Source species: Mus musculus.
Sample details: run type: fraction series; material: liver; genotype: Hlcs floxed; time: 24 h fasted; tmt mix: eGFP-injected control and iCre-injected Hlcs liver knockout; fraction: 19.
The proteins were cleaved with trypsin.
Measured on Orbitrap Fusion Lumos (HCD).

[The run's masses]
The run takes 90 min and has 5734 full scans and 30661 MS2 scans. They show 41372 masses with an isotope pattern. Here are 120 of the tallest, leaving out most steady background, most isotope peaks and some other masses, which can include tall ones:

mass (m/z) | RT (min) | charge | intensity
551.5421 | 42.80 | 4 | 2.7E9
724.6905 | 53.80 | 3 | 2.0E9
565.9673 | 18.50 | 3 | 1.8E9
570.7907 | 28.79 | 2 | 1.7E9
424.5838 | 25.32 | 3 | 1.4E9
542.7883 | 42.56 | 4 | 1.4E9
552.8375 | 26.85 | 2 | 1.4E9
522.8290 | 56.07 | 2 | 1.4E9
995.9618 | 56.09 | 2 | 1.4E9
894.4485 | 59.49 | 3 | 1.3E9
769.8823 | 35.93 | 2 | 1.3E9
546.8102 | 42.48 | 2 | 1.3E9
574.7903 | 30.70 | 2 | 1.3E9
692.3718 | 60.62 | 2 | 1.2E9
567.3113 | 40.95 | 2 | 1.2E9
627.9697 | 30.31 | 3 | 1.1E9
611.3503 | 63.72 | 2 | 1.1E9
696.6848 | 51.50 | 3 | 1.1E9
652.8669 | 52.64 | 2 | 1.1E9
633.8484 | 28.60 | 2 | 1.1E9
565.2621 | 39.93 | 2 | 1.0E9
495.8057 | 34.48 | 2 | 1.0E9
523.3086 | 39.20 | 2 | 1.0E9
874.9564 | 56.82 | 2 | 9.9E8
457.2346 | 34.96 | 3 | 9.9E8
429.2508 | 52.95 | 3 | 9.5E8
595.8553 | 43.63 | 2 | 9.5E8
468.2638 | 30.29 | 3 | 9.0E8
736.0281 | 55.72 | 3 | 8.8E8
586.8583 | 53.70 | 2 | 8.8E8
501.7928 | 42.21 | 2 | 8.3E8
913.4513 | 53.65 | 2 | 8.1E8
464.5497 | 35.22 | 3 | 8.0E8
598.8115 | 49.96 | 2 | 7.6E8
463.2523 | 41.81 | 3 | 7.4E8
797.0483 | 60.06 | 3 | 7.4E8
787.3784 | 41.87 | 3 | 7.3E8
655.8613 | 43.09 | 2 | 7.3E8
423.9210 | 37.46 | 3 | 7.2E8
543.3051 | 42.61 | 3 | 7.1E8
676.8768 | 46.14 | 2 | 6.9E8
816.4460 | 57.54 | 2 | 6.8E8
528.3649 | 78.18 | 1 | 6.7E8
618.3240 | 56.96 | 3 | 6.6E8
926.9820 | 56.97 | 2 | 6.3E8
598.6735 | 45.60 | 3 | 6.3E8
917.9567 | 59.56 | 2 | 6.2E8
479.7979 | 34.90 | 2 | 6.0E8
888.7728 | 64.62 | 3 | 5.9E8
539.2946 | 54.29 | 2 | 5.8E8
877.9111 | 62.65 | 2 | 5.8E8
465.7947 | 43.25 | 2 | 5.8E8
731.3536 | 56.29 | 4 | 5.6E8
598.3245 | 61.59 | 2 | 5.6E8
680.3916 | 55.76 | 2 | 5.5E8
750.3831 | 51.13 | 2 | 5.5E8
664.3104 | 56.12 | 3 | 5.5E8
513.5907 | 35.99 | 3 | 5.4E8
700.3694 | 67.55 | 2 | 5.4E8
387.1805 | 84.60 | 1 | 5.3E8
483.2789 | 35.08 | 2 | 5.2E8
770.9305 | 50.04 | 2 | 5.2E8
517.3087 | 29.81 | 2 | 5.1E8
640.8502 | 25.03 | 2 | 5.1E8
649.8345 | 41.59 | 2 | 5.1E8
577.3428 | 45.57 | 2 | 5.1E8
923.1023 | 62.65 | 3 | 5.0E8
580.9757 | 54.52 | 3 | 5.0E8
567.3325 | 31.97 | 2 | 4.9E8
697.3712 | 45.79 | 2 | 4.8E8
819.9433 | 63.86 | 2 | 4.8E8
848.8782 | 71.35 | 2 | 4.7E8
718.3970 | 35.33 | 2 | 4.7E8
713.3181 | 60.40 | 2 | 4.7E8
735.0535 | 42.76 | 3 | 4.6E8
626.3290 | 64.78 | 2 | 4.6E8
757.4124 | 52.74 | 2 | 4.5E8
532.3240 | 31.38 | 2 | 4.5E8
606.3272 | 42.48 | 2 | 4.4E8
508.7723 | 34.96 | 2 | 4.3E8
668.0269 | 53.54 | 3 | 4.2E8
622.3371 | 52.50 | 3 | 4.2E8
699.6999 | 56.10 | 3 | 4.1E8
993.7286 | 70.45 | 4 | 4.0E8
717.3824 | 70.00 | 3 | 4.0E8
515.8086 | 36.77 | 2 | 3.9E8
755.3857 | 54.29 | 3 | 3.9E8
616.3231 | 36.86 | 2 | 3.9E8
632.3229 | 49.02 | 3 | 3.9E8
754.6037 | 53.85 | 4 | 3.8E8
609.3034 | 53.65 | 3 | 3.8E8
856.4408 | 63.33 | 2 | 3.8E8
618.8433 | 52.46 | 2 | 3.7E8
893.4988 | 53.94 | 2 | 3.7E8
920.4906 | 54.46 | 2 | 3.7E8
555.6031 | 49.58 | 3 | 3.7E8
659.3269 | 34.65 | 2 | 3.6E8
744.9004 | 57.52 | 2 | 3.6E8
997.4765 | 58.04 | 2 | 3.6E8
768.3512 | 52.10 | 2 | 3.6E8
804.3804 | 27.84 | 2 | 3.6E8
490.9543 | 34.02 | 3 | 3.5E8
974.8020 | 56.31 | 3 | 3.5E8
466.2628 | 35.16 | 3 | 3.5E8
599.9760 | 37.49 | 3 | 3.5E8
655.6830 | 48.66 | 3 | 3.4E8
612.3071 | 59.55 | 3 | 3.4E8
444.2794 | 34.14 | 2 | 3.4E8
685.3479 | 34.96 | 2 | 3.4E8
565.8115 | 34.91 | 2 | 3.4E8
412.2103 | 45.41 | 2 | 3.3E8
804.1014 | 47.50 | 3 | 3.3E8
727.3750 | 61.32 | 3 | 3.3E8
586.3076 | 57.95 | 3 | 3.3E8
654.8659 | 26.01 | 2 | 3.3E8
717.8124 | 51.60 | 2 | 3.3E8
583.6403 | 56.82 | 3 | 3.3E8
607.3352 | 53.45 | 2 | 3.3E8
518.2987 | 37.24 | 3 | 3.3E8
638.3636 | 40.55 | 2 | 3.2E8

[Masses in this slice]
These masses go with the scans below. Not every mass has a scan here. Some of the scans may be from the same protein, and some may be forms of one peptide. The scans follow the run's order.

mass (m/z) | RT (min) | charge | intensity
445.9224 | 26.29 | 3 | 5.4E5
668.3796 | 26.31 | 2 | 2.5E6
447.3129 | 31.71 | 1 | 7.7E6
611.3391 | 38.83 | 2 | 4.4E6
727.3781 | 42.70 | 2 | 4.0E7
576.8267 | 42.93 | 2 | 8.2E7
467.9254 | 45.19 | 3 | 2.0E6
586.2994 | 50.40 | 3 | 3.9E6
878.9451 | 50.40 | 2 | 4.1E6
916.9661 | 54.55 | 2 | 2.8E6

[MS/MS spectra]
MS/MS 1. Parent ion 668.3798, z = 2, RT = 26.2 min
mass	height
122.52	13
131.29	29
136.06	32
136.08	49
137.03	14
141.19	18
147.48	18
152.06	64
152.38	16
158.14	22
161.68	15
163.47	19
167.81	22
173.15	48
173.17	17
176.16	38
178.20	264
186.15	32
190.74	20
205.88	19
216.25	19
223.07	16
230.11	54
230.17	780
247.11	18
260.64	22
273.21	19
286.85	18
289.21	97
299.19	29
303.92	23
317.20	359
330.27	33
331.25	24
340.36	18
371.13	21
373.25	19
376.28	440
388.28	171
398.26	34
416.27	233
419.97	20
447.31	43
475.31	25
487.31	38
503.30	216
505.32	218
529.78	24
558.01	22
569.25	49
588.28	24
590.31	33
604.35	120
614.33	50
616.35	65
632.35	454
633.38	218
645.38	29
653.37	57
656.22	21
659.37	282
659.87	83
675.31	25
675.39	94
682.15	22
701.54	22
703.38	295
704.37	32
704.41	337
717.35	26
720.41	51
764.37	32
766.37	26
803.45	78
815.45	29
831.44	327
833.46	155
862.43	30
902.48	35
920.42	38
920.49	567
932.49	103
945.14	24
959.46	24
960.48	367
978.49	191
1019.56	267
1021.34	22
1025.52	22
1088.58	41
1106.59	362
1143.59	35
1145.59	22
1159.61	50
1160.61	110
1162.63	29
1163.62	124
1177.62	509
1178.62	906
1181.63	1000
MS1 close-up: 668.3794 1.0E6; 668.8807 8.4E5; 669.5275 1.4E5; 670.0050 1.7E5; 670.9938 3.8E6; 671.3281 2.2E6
Best hit: [+229.1629]-SVSEAQEK[+229.1629]
Confidence in the match: 0.99
From: TBC1 domain family member 15 (Tbc1d15, Q9CXF4)
Explained peaks:
m/z 376.28: y1
m/z 505.32: y2
m/z 633.38: y3
m/z 704.41: y4
m/z 833.46: y5
m/z 920.49: y6
m/z 1019.56: y7
m/z 317.20: b1
m/z 416.27: b2
m/z 503.30: b3
m/z 632.35: b4
m/z 703.38: b5
m/z 831.44: b6
m/z 960.48: b7
m/z 487.31: y2-H2O
m/z 616.35: y3-NH3
m/z 815.45: y5-H2O
m/z 902.48: y6-H2O
m/z 398.26: b2-H2O
m/z 614.33: b4-H2O
m/z 289.21: a1
m/z 388.28: a2
m/z 475.31: a3
m/z 604.35: a4
m/z 675.39: a5
m/z 803.45: a6
m/z 932.49: a7
m/z 659.37: prec-H2O²⁺
m/z 659.87: prec-NH3²⁺
m/z 230.17: tag ion

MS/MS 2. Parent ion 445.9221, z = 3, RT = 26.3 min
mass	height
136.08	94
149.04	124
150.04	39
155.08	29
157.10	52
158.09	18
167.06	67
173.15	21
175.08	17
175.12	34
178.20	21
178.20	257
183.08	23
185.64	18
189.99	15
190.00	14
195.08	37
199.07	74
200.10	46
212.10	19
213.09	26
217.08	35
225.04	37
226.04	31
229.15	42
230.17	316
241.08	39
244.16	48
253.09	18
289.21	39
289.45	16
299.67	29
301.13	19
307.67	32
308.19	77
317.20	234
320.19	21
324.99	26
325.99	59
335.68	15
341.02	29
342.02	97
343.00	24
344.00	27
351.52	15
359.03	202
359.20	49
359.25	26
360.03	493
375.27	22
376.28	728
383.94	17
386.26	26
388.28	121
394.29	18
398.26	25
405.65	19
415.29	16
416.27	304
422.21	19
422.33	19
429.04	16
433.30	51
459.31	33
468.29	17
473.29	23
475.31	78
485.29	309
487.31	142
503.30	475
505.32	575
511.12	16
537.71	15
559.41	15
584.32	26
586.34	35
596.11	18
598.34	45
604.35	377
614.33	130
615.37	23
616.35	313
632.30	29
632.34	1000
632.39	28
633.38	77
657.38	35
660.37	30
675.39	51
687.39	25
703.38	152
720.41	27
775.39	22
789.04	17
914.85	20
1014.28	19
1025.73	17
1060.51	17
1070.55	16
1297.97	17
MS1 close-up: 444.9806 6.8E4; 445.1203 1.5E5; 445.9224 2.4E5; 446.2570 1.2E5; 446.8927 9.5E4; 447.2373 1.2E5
Same neutral mass as scan 1, at another charge and at about the same time. Recurring here: scan 1's b1, b2, b3, b4, b5, y1, y2 and y3.
Best hit: [+229.1629]-SVSEAQEK[+229.1629]
Confidence in the match: 0.99
From: TBC1 domain family member 15 (Tbc1d15, Q9CXF4)
Explained peaks:
m/z 376.28: y1
m/z 505.32: y2
m/z 633.38: y3
m/z 317.20: b1
m/z 416.27: b2
m/z 503.30: b3
m/z 632.34: b4
m/z 703.38: b5
m/z 359.25: y1-NH3
m/z 487.31: y2-H2O
m/z 244.16: y2-H2O²⁺
m/z 615.37: y3-H2O
m/z 616.35: y3-NH3
m/z 308.19: y3-H2O²⁺
m/z 687.39: y4-NH3
m/z 398.26: b2-H2O
m/z 485.29: b3-H2O
m/z 614.33: b4-H2O
m/z 289.21: a1
m/z 388.28: a2
m/z 475.31: a3
m/z 604.35: a4
m/z 675.39: a5
m/z 199.07: int. SE-H2O
m/z 200.10: int. AQ
m/z 217.08: int. SE
m/z 230.17: tag ion

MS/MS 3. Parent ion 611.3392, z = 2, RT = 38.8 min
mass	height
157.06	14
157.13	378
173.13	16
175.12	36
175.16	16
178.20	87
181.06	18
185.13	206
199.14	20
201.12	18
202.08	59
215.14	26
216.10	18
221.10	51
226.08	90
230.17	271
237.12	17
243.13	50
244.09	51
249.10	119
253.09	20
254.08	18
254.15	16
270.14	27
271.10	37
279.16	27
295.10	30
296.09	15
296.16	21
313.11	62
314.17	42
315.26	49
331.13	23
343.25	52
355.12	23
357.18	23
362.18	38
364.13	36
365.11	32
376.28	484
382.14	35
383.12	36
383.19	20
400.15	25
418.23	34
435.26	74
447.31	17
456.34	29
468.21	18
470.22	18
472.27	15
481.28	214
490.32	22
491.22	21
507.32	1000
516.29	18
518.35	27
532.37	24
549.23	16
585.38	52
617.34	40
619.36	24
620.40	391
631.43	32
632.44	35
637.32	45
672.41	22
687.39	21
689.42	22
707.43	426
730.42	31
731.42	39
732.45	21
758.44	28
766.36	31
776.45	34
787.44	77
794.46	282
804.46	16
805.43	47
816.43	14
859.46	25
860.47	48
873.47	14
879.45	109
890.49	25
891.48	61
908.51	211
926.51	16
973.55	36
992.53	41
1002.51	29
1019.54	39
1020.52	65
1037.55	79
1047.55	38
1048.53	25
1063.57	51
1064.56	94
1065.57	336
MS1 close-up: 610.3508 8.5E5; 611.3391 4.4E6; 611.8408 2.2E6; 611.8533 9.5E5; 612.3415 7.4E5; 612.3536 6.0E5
Best hit: ALENSSIMK[+229.1629]
Confidence in the match: 0.99
From: Proline dehydrogenase 1, mitochondrial (Prodh, Q9WU79)
Explained peaks:
m/z 376.28: y1
m/z 507.32: y2
m/z 620.40: y3
m/z 707.43: y4
m/z 794.46: y5
m/z 908.51: y6
m/z 1037.55: y7
m/z 185.13: b2
m/z 314.17: b3
m/z 689.42: y4-H2O
m/z 776.45: y5-H2O
m/z 890.49: y6-H2O
m/z 891.48: y6-NH3
m/z 1019.54: y7-H2O
m/z 1020.52: y7-NH3
m/z 296.16: b3-H2O
m/z 157.13: a2
m/z 173.13: int. SI-CO
m/z 201.12: int. SI
m/z 202.08: int. NS
m/z 215.14: int. LE-CO
m/z 216.10: int. EN-CO
m/z 226.08: int. EN-H2O
m/z 243.13: int. LE
m/z 244.09: int. EN
m/z 313.11: int. ENS-H2O
m/z 331.13: int. ENS
m/z 357.18: int. LEN
m/z 230.17: tag ion

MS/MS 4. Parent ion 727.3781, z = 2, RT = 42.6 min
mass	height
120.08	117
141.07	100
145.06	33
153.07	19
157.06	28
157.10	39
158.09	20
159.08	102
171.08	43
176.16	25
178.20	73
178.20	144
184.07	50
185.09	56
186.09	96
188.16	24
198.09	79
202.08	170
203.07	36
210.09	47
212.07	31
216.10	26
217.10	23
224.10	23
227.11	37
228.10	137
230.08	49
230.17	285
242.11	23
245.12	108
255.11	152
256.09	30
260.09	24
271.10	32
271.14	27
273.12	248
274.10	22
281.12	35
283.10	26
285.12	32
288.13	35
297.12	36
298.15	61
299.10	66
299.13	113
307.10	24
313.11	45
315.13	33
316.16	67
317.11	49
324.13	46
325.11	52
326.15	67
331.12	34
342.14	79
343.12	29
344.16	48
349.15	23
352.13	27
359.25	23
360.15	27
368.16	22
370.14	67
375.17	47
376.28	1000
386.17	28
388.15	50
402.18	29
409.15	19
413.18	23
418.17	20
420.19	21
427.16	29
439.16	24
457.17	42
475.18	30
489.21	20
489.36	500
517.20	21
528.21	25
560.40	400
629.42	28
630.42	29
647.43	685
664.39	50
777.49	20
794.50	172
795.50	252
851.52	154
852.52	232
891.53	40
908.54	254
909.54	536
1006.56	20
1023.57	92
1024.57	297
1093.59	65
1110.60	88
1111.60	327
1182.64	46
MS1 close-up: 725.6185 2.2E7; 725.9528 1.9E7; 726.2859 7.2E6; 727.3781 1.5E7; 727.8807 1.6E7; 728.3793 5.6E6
Best hit: ASGGASDGGFSAIK[+229.1629]
Confidence in the match: 0.99
From: Proline dehydrogenase 1, mitochondrial (Prodh, Q9WU79)
Explained peaks:
m/z 376.28: y1
m/z 489.36: y2
m/z 560.40: y3
m/z 647.43: y4
m/z 794.50: y5
m/z 851.52: y6
m/z 908.54: y7
m/z 1023.57: y8
m/z 1110.60: y9
m/z 159.08: b2
m/z 216.10: b3
m/z 273.12: b4
m/z 344.16: b5
m/z 359.25: y1-NH3
m/z 629.42: y4-H2O
m/z 141.07: b2-H2O
m/z 198.09: b3-H2O
m/z 255.11: b4-H2O
m/z 326.15: b5-H2O
m/z 413.18: b6-H2O
m/z 528.21: b7-H2O
m/z 245.12: a4
m/z 316.16: a5
m/z 145.06: int. SG
m/z 184.07: int. SGG-H2O
m/z 186.09: int. GGA
m/z 202.08: int. SGG
m/z 203.07: int. SD
m/z 230.08: int. DGG
m/z 256.09: int. ASD-H2O
m/z 260.09: int. SDG
m/z 274.10: int. ASD
m/z 317.11: int. SDGG
m/z 331.12: int. GASD
m/z 349.15: int. GGFS
m/z 120.08: Imm-F
m/z 230.17: tag ion

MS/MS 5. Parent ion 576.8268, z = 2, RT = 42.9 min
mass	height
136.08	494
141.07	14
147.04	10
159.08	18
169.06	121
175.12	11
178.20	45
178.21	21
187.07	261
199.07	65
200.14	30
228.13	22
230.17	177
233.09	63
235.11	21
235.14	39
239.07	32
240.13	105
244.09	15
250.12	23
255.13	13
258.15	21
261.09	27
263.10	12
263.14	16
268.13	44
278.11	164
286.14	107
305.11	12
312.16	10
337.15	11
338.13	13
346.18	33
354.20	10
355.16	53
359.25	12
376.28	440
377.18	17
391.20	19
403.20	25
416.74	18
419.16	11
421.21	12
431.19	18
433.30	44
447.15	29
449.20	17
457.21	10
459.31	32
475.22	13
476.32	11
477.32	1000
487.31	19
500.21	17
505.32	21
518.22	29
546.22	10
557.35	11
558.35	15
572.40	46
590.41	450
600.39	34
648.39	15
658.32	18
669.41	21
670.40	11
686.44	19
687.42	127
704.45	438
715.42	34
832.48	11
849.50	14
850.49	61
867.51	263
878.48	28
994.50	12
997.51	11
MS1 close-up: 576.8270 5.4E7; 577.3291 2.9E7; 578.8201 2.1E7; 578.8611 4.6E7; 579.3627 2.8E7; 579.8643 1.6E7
Best hit: EGVYNLTK[+229.1629]
Confidence in the match: 0.99
From: Peroxisomal trans-2-enoyl-CoA reductase (Pecr, Q99MZ7)
Explained peaks:
m/z 376.28: y1
m/z 477.32: y2
m/z 590.41: y3
m/z 704.45: y4
m/z 867.51: y5
m/z 187.07: b2
m/z 286.14: b3
m/z 449.20: b4
m/z 359.25: y1-NH3
m/z 459.31: y2-H2O
m/z 572.40: y3-H2O
m/z 686.44: y4-H2O
m/z 687.42: y4-NH3
m/z 849.50: y5-H2O
m/z 850.49: y5-NH3
m/z 169.06: b2-H2O
m/z 268.13: b3-H2O
m/z 431.19: b4-H2O
m/z 546.22: b5-NH3
m/z 658.32: b6-H2O
m/z 159.08: a2
m/z 258.15: a3
m/z 421.21: a4
m/z 200.14: int. NL-CO
m/z 228.13: int. NL
m/z 235.14: int. VY-CO
m/z 250.12: int. YN-CO
m/z 263.14: int. VY
m/z 278.11: int. YN
m/z 377.18: int. VYN
m/z 391.20: int. YNL
m/z 136.08: Imm-Y
m/z 230.17: tag ion

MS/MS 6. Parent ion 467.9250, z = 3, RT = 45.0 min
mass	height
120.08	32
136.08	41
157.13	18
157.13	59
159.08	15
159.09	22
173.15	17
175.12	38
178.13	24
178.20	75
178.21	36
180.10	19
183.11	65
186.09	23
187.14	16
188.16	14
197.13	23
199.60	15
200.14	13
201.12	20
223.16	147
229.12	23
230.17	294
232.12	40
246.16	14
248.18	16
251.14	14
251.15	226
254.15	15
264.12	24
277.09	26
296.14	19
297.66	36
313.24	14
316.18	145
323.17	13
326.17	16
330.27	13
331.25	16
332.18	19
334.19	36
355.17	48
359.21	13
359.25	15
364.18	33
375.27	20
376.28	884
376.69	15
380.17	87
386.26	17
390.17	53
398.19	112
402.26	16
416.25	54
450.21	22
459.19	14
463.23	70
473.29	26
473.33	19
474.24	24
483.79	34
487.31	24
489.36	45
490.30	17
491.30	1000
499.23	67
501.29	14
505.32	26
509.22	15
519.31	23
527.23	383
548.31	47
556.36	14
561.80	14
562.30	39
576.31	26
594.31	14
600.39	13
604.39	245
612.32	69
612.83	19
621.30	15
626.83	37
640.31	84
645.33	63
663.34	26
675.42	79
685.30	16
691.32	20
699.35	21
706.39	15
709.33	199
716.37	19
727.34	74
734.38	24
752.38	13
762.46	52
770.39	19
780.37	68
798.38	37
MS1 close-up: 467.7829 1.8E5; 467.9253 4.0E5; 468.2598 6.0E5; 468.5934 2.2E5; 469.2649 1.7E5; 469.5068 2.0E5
Best hit: HLM[+15.9949]ELSALDK[+229.1629]
Confidence in the match: 0.99
From: ATP-dependent DNA/RNA helicase DHX36 (Dhx36, Q8VHK9)
Explained peaks:
m/z 376.28: y1
m/z 491.30: y2
m/z 246.16: y2²⁺
m/z 604.39: y3
m/z 675.42: y4
m/z 762.46: y5
m/z 576.31: y8²⁺
m/z 251.15: b2
m/z 398.19: b3
m/z 199.60: b3²⁺
m/z 527.23: b4
m/z 264.12: b4²⁺
m/z 640.31: b5
m/z 727.34: b6
m/z 364.18: b6²⁺
m/z 798.38: b7
m/z 359.25: y1-NH3
m/z 473.29: y2-H2O
m/z 334.19: b3-CH4SO
m/z 380.17: b3-H2O
m/z 463.23: b4-CH4SO
m/z 509.22: b4-H2O
m/z 663.34: b6-CH4SO
m/z 709.33: b6-H2O
m/z 355.17: b6-H2O²⁺
m/z 734.38: b7-CH4SO
m/z 780.37: b7-H2O
m/z 223.16: a2
m/z 499.23: a4
m/z 612.32: a5
m/z 699.35: a6
m/z 770.39: a7
m/z 159.08: int. SA
m/z 183.11: int. LS-H2O
m/z 201.12: int. LS
m/z 229.12: int. LD
m/z 277.09: int. M[+15.9949]E
m/z 390.17: int. LM[+15.9949]E
m/z 230.17: tag ion

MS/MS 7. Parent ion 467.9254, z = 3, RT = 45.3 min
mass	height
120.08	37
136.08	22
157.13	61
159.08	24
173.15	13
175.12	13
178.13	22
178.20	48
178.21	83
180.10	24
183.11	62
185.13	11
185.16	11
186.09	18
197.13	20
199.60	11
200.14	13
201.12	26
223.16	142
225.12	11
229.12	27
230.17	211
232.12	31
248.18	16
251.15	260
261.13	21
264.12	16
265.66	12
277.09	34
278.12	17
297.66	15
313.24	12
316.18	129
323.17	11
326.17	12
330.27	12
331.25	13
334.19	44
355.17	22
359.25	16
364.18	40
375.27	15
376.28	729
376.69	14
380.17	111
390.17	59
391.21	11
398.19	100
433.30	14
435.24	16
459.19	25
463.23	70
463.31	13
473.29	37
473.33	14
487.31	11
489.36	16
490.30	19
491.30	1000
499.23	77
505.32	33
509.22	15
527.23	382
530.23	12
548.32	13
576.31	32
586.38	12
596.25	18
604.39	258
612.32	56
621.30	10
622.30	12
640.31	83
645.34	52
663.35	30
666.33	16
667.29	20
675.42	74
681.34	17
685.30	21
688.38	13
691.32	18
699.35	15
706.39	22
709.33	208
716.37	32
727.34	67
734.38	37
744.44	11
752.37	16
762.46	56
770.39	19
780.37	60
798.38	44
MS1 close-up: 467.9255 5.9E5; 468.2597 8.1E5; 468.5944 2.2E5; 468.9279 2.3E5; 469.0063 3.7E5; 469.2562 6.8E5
Same precursor as scan 6 and at about the same time. The peaks in common include that scan's b6²⁺, b7, y1, y2, y3, y4, y5 and y8²⁺.
Best hit: HLM[+15.9949]ELSALDK[+229.1629]
Confidence in the match: 0.99
From: ATP-dependent DNA/RNA helicase DHX36 (Dhx36, Q8VHK9)
Explained peaks:
m/z 376.28: y1
m/z 491.30: y2
m/z 604.39: y3
m/z 675.42: y4
m/z 762.46: y5
m/z 576.31: y8²⁺
m/z 251.15: b2
m/z 398.19: b3
m/z 199.60: b3²⁺
m/z 527.23: b4
m/z 264.12: b4²⁺
m/z 640.31: b5
m/z 727.34: b6
m/z 364.18: b6²⁺
m/z 798.38: b7
m/z 359.25: y1-NH3
m/z 473.29: y2-H2O
m/z 586.38: y3-H2O
m/z 744.44: y5-H2O
m/z 334.19: b3-CH4SO
m/z 380.17: b3-H2O
m/z 463.23: b4-CH4SO
m/z 509.22: b4-H2O
m/z 622.30: b5-H2O
m/z 663.35: b6-CH4SO
m/z 709.33: b6-H2O
m/z 355.17: b6-H2O²⁺
m/z 734.38: b7-CH4SO
m/z 780.37: b7-H2O
m/z 223.16: a2
m/z 499.23: a4
m/z 612.32: a5
m/z 699.35: a6
m/z 770.39: a7
m/z 157.13: int. AL-CO
m/z 159.08: int. SA
m/z 183.11: int. LS-H2O
m/z 185.13: int. AL
m/z 201.12: int. LS
m/z 229.12: int. LD
m/z 261.13: int. LM[+15.9949]
m/z 277.09: int. M[+15.9949]E
m/z 390.17: int. LM[+15.9949]E
m/z 230.17: tag ion

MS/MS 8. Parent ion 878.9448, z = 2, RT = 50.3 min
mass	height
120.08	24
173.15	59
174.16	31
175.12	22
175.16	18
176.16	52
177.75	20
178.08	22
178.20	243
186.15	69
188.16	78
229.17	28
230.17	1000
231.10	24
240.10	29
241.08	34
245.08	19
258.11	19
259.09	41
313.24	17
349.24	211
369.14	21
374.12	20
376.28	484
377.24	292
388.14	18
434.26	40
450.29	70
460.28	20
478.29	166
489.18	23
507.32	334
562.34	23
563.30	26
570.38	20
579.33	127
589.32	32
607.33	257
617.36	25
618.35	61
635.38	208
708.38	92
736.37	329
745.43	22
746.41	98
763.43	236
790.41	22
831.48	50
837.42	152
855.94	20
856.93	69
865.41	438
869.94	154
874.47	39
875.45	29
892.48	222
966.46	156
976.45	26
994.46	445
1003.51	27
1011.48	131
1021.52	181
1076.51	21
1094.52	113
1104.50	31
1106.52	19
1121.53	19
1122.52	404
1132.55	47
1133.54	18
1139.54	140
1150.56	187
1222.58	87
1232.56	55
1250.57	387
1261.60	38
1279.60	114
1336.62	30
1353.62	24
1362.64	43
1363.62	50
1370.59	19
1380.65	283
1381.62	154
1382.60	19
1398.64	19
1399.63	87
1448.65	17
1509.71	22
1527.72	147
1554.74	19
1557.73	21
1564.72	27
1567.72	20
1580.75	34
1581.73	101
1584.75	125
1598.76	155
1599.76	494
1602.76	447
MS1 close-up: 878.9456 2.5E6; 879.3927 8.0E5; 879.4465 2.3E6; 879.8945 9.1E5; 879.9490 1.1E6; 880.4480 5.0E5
Best hit: [+229.1629]-FTEEEEQQMK[+229.1629]
Confidence in the match: 0.99
From: Proline dehydrogenase 1, mitochondrial (Prodh, Q9WU79)
Explained peaks:
m/z 376.28: y1
m/z 507.32: y2
m/z 635.38: y3
m/z 763.43: y4
m/z 892.48: y5
m/z 1021.52: y6
m/z 1150.56: y7
m/z 1279.60: y8
m/z 1380.65: y9
m/z 377.24: b1
m/z 478.29: b2
m/z 607.33: b3
m/z 736.37: b4
m/z 865.41: b5
m/z 994.46: b6
m/z 1122.52: b7
m/z 1250.57: b8
m/z 1381.62: b9
m/z 617.36: y3-H2O
m/z 618.35: y3-NH3
m/z 745.43: y4-H2O
m/z 746.41: y4-NH3
m/z 874.47: y5-H2O
m/z 875.45: y5-NH3
m/z 1003.51: y6-H2O
m/z 1132.55: y7-H2O
m/z 1133.54: y7-NH3
m/z 1261.60: y8-H2O
m/z 1362.64: y9-H2O
m/z 460.28: b2-H2O
m/z 589.32: b3-H2O
m/z 976.45: b6-H2O
m/z 1104.50: b7-H2O
m/z 1232.56: b8-H2O
m/z 349.24: a1
m/z 450.29: a2
m/z 579.33: a3
m/z 708.38: a4
m/z 837.42: a5
m/z 966.46: a6
m/z 1094.52: a7
m/z 1222.58: a8
m/z 1353.62: a9
m/z 869.94: prec-H2O²⁺
m/z 231.10: int. TE
m/z 240.10: int. EQ-H2O
m/z 241.08: int. EE-H2O
m/z 258.11: int. EQ
m/z 259.09: int. EE
m/z 388.14: int. EEE
m/z 489.18: int. TEEE
m/z 120.08: Imm-F
m/z 230.17: tag ion

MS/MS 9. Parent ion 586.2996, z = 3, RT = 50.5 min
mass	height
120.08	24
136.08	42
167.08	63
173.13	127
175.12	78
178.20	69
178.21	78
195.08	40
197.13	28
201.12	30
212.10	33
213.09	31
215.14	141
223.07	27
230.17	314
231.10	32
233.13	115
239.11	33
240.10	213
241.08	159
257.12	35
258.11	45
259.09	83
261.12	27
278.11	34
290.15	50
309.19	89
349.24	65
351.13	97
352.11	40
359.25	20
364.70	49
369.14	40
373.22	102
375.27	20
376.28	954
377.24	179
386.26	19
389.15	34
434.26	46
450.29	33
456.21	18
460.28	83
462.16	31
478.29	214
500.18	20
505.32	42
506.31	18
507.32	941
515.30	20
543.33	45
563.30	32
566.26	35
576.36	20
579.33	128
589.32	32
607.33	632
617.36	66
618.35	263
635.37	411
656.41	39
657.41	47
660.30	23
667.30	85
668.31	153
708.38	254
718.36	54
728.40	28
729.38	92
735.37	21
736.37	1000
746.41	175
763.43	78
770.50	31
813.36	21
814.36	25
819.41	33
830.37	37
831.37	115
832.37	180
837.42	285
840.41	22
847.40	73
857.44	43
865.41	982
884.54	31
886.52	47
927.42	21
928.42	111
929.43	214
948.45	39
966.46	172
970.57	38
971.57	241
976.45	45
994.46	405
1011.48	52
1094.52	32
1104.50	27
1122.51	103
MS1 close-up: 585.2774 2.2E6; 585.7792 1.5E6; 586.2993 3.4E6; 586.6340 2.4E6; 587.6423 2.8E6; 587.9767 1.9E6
The same neutral mass as scan 8, in a different charge state and at about the same time. The peaks in common include that scan's b4, b5, b6, b7, y1, y2, y3 and y4.
Best hit: [+229.1629]-FTEEEEQQMK[+229.1629]
Confidence in the match: 0.99
From: Proline dehydrogenase 1, mitochondrial (Prodh, Q9WU79)
Explained peaks:
m/z 376.28: y1
m/z 507.32: y2
m/z 635.37: y3
m/z 763.43: y4
m/z 377.24: b1
m/z 478.29: b2
m/z 607.33: b3
m/z 736.37: b4
m/z 865.41: b5
m/z 994.46: b6
m/z 1122.51: b7
m/z 359.25: y1-NH3
m/z 617.36: y3-H2O
m/z 618.35: y3-NH3
m/z 746.41: y4-NH3
m/z 460.28: b2-H2O
m/z 589.32: b3-H2O
m/z 718.36: b4-H2O
m/z 847.40: b5-H2O
m/z 976.45: b6-H2O
m/z 1104.50: b7-H2O
m/z 349.24: a1
m/z 450.29: a2
m/z 579.33: a3
m/z 708.38: a4
m/z 837.42: a5
m/z 966.46: a6
m/z 1094.52: a7
m/z 213.09: int. TE-H2O
m/z 231.10: int. TE
m/z 240.10: int. EQ-H2O
m/z 241.08: int. EE-H2O
m/z 257.12: int. QQ
m/z 258.11: int. EQ
m/z 259.09: int. EE
m/z 120.08: Imm-F
m/z 230.17: tag ion

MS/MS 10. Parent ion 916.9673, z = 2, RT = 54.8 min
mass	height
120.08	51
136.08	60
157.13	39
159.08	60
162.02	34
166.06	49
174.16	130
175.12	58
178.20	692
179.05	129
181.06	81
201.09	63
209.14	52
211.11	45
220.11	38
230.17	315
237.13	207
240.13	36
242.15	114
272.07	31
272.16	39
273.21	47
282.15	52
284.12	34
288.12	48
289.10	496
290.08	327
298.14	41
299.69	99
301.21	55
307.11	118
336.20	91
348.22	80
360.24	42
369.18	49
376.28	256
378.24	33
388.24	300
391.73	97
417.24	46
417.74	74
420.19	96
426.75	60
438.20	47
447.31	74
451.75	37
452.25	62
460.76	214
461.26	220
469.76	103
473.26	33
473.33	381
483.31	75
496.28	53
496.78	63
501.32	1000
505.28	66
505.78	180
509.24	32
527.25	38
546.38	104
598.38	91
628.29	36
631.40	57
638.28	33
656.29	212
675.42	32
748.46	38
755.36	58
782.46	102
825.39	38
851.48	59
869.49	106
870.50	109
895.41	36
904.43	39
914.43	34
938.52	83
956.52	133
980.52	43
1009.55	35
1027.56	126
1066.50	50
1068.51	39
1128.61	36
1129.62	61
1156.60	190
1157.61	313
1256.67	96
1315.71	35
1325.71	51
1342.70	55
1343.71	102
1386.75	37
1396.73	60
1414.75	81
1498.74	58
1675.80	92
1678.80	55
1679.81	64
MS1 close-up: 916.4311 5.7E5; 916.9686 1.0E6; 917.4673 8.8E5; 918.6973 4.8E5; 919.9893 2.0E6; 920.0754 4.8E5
Best hit: [+229.1629]-ASLPPSSSAEVSAIQC[+57.0215]
Confidence in the match: 0.99
From: Peroxisomal trans-2-enoyl-CoA reductase (Pecr, Q99MZ7)
Explained peaks:
m/z 179.05: y1
m/z 307.11: y2
m/z 420.19: y3
m/z 301.21: b1
m/z 388.24: b2
m/z 501.32: b3
m/z 598.38: b4
m/z 782.46: b6
m/z 869.49: b7
m/z 956.52: b8
m/z 1027.56: b9
m/z 1156.60: b10
m/z 1342.70: b12
m/z 289.10: y2-H2O
m/z 290.08: y2-NH3
m/z 483.31: b3-H2O
m/z 851.48: b7-H2O
m/z 938.52: b8-H2O
m/z 1009.55: b9-H2O
m/z 273.21: a1
m/z 360.24: a2
m/z 473.33: a3
m/z 1128.61: a10
m/z 272.16: int. SAI
m/z 282.15: int. PPS
m/z 288.12: int. SAE
m/z 369.18: int. PPSS
m/z 527.25: int. PPSSSA
m/z 230.17: tag ion
m/z 870.50: b7 isotope

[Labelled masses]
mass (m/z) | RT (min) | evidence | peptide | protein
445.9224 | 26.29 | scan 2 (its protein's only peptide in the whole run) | [+229.1629]-SVSEAQEK[+229.1629] | Tbc1d15 (rests on one peptide)
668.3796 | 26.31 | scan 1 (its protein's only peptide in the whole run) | [+229.1629]-SVSEAQEK[+229.1629] | Tbc1d15 (rests on one peptide)
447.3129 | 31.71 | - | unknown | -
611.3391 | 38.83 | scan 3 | ALENSSIMK[+229.1629] | Prodh
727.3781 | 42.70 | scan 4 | ASGGASDGGFSAIK[+229.1629] | Prodh
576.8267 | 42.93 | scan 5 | EGVYNLTK[+229.1629] | Pecr
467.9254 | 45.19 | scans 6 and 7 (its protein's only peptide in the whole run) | HLM[+15.9949]ELSALDK[+229.1629] | Dhx36 (rests on one peptide)
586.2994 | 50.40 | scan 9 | [+229.1629]-FTEEEEQQMK[+229.1629] | Prodh
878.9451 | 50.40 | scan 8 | [+229.1629]-FTEEEEQQMK[+229.1629] | Prodh
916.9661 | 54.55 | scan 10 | [+229.1629]-ASLPPSSSAEVSAIQC[+57.0215] | Pecr

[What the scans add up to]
- Scans 3, 4, 8 and 9: 3 peptides of Proline dehydrogenase 1, mitochondrial (Prodh, Q9WU79). These scans cover residues 220-233, 347-356 and 564-572 of its 599 residues.
- Scans 5 and 10: 2 peptides of Peroxisomal trans-2-enoyl-CoA reductase (Pecr, Q99MZ7). These scans cover residues 64-79 and 176-183 of its 303 residues.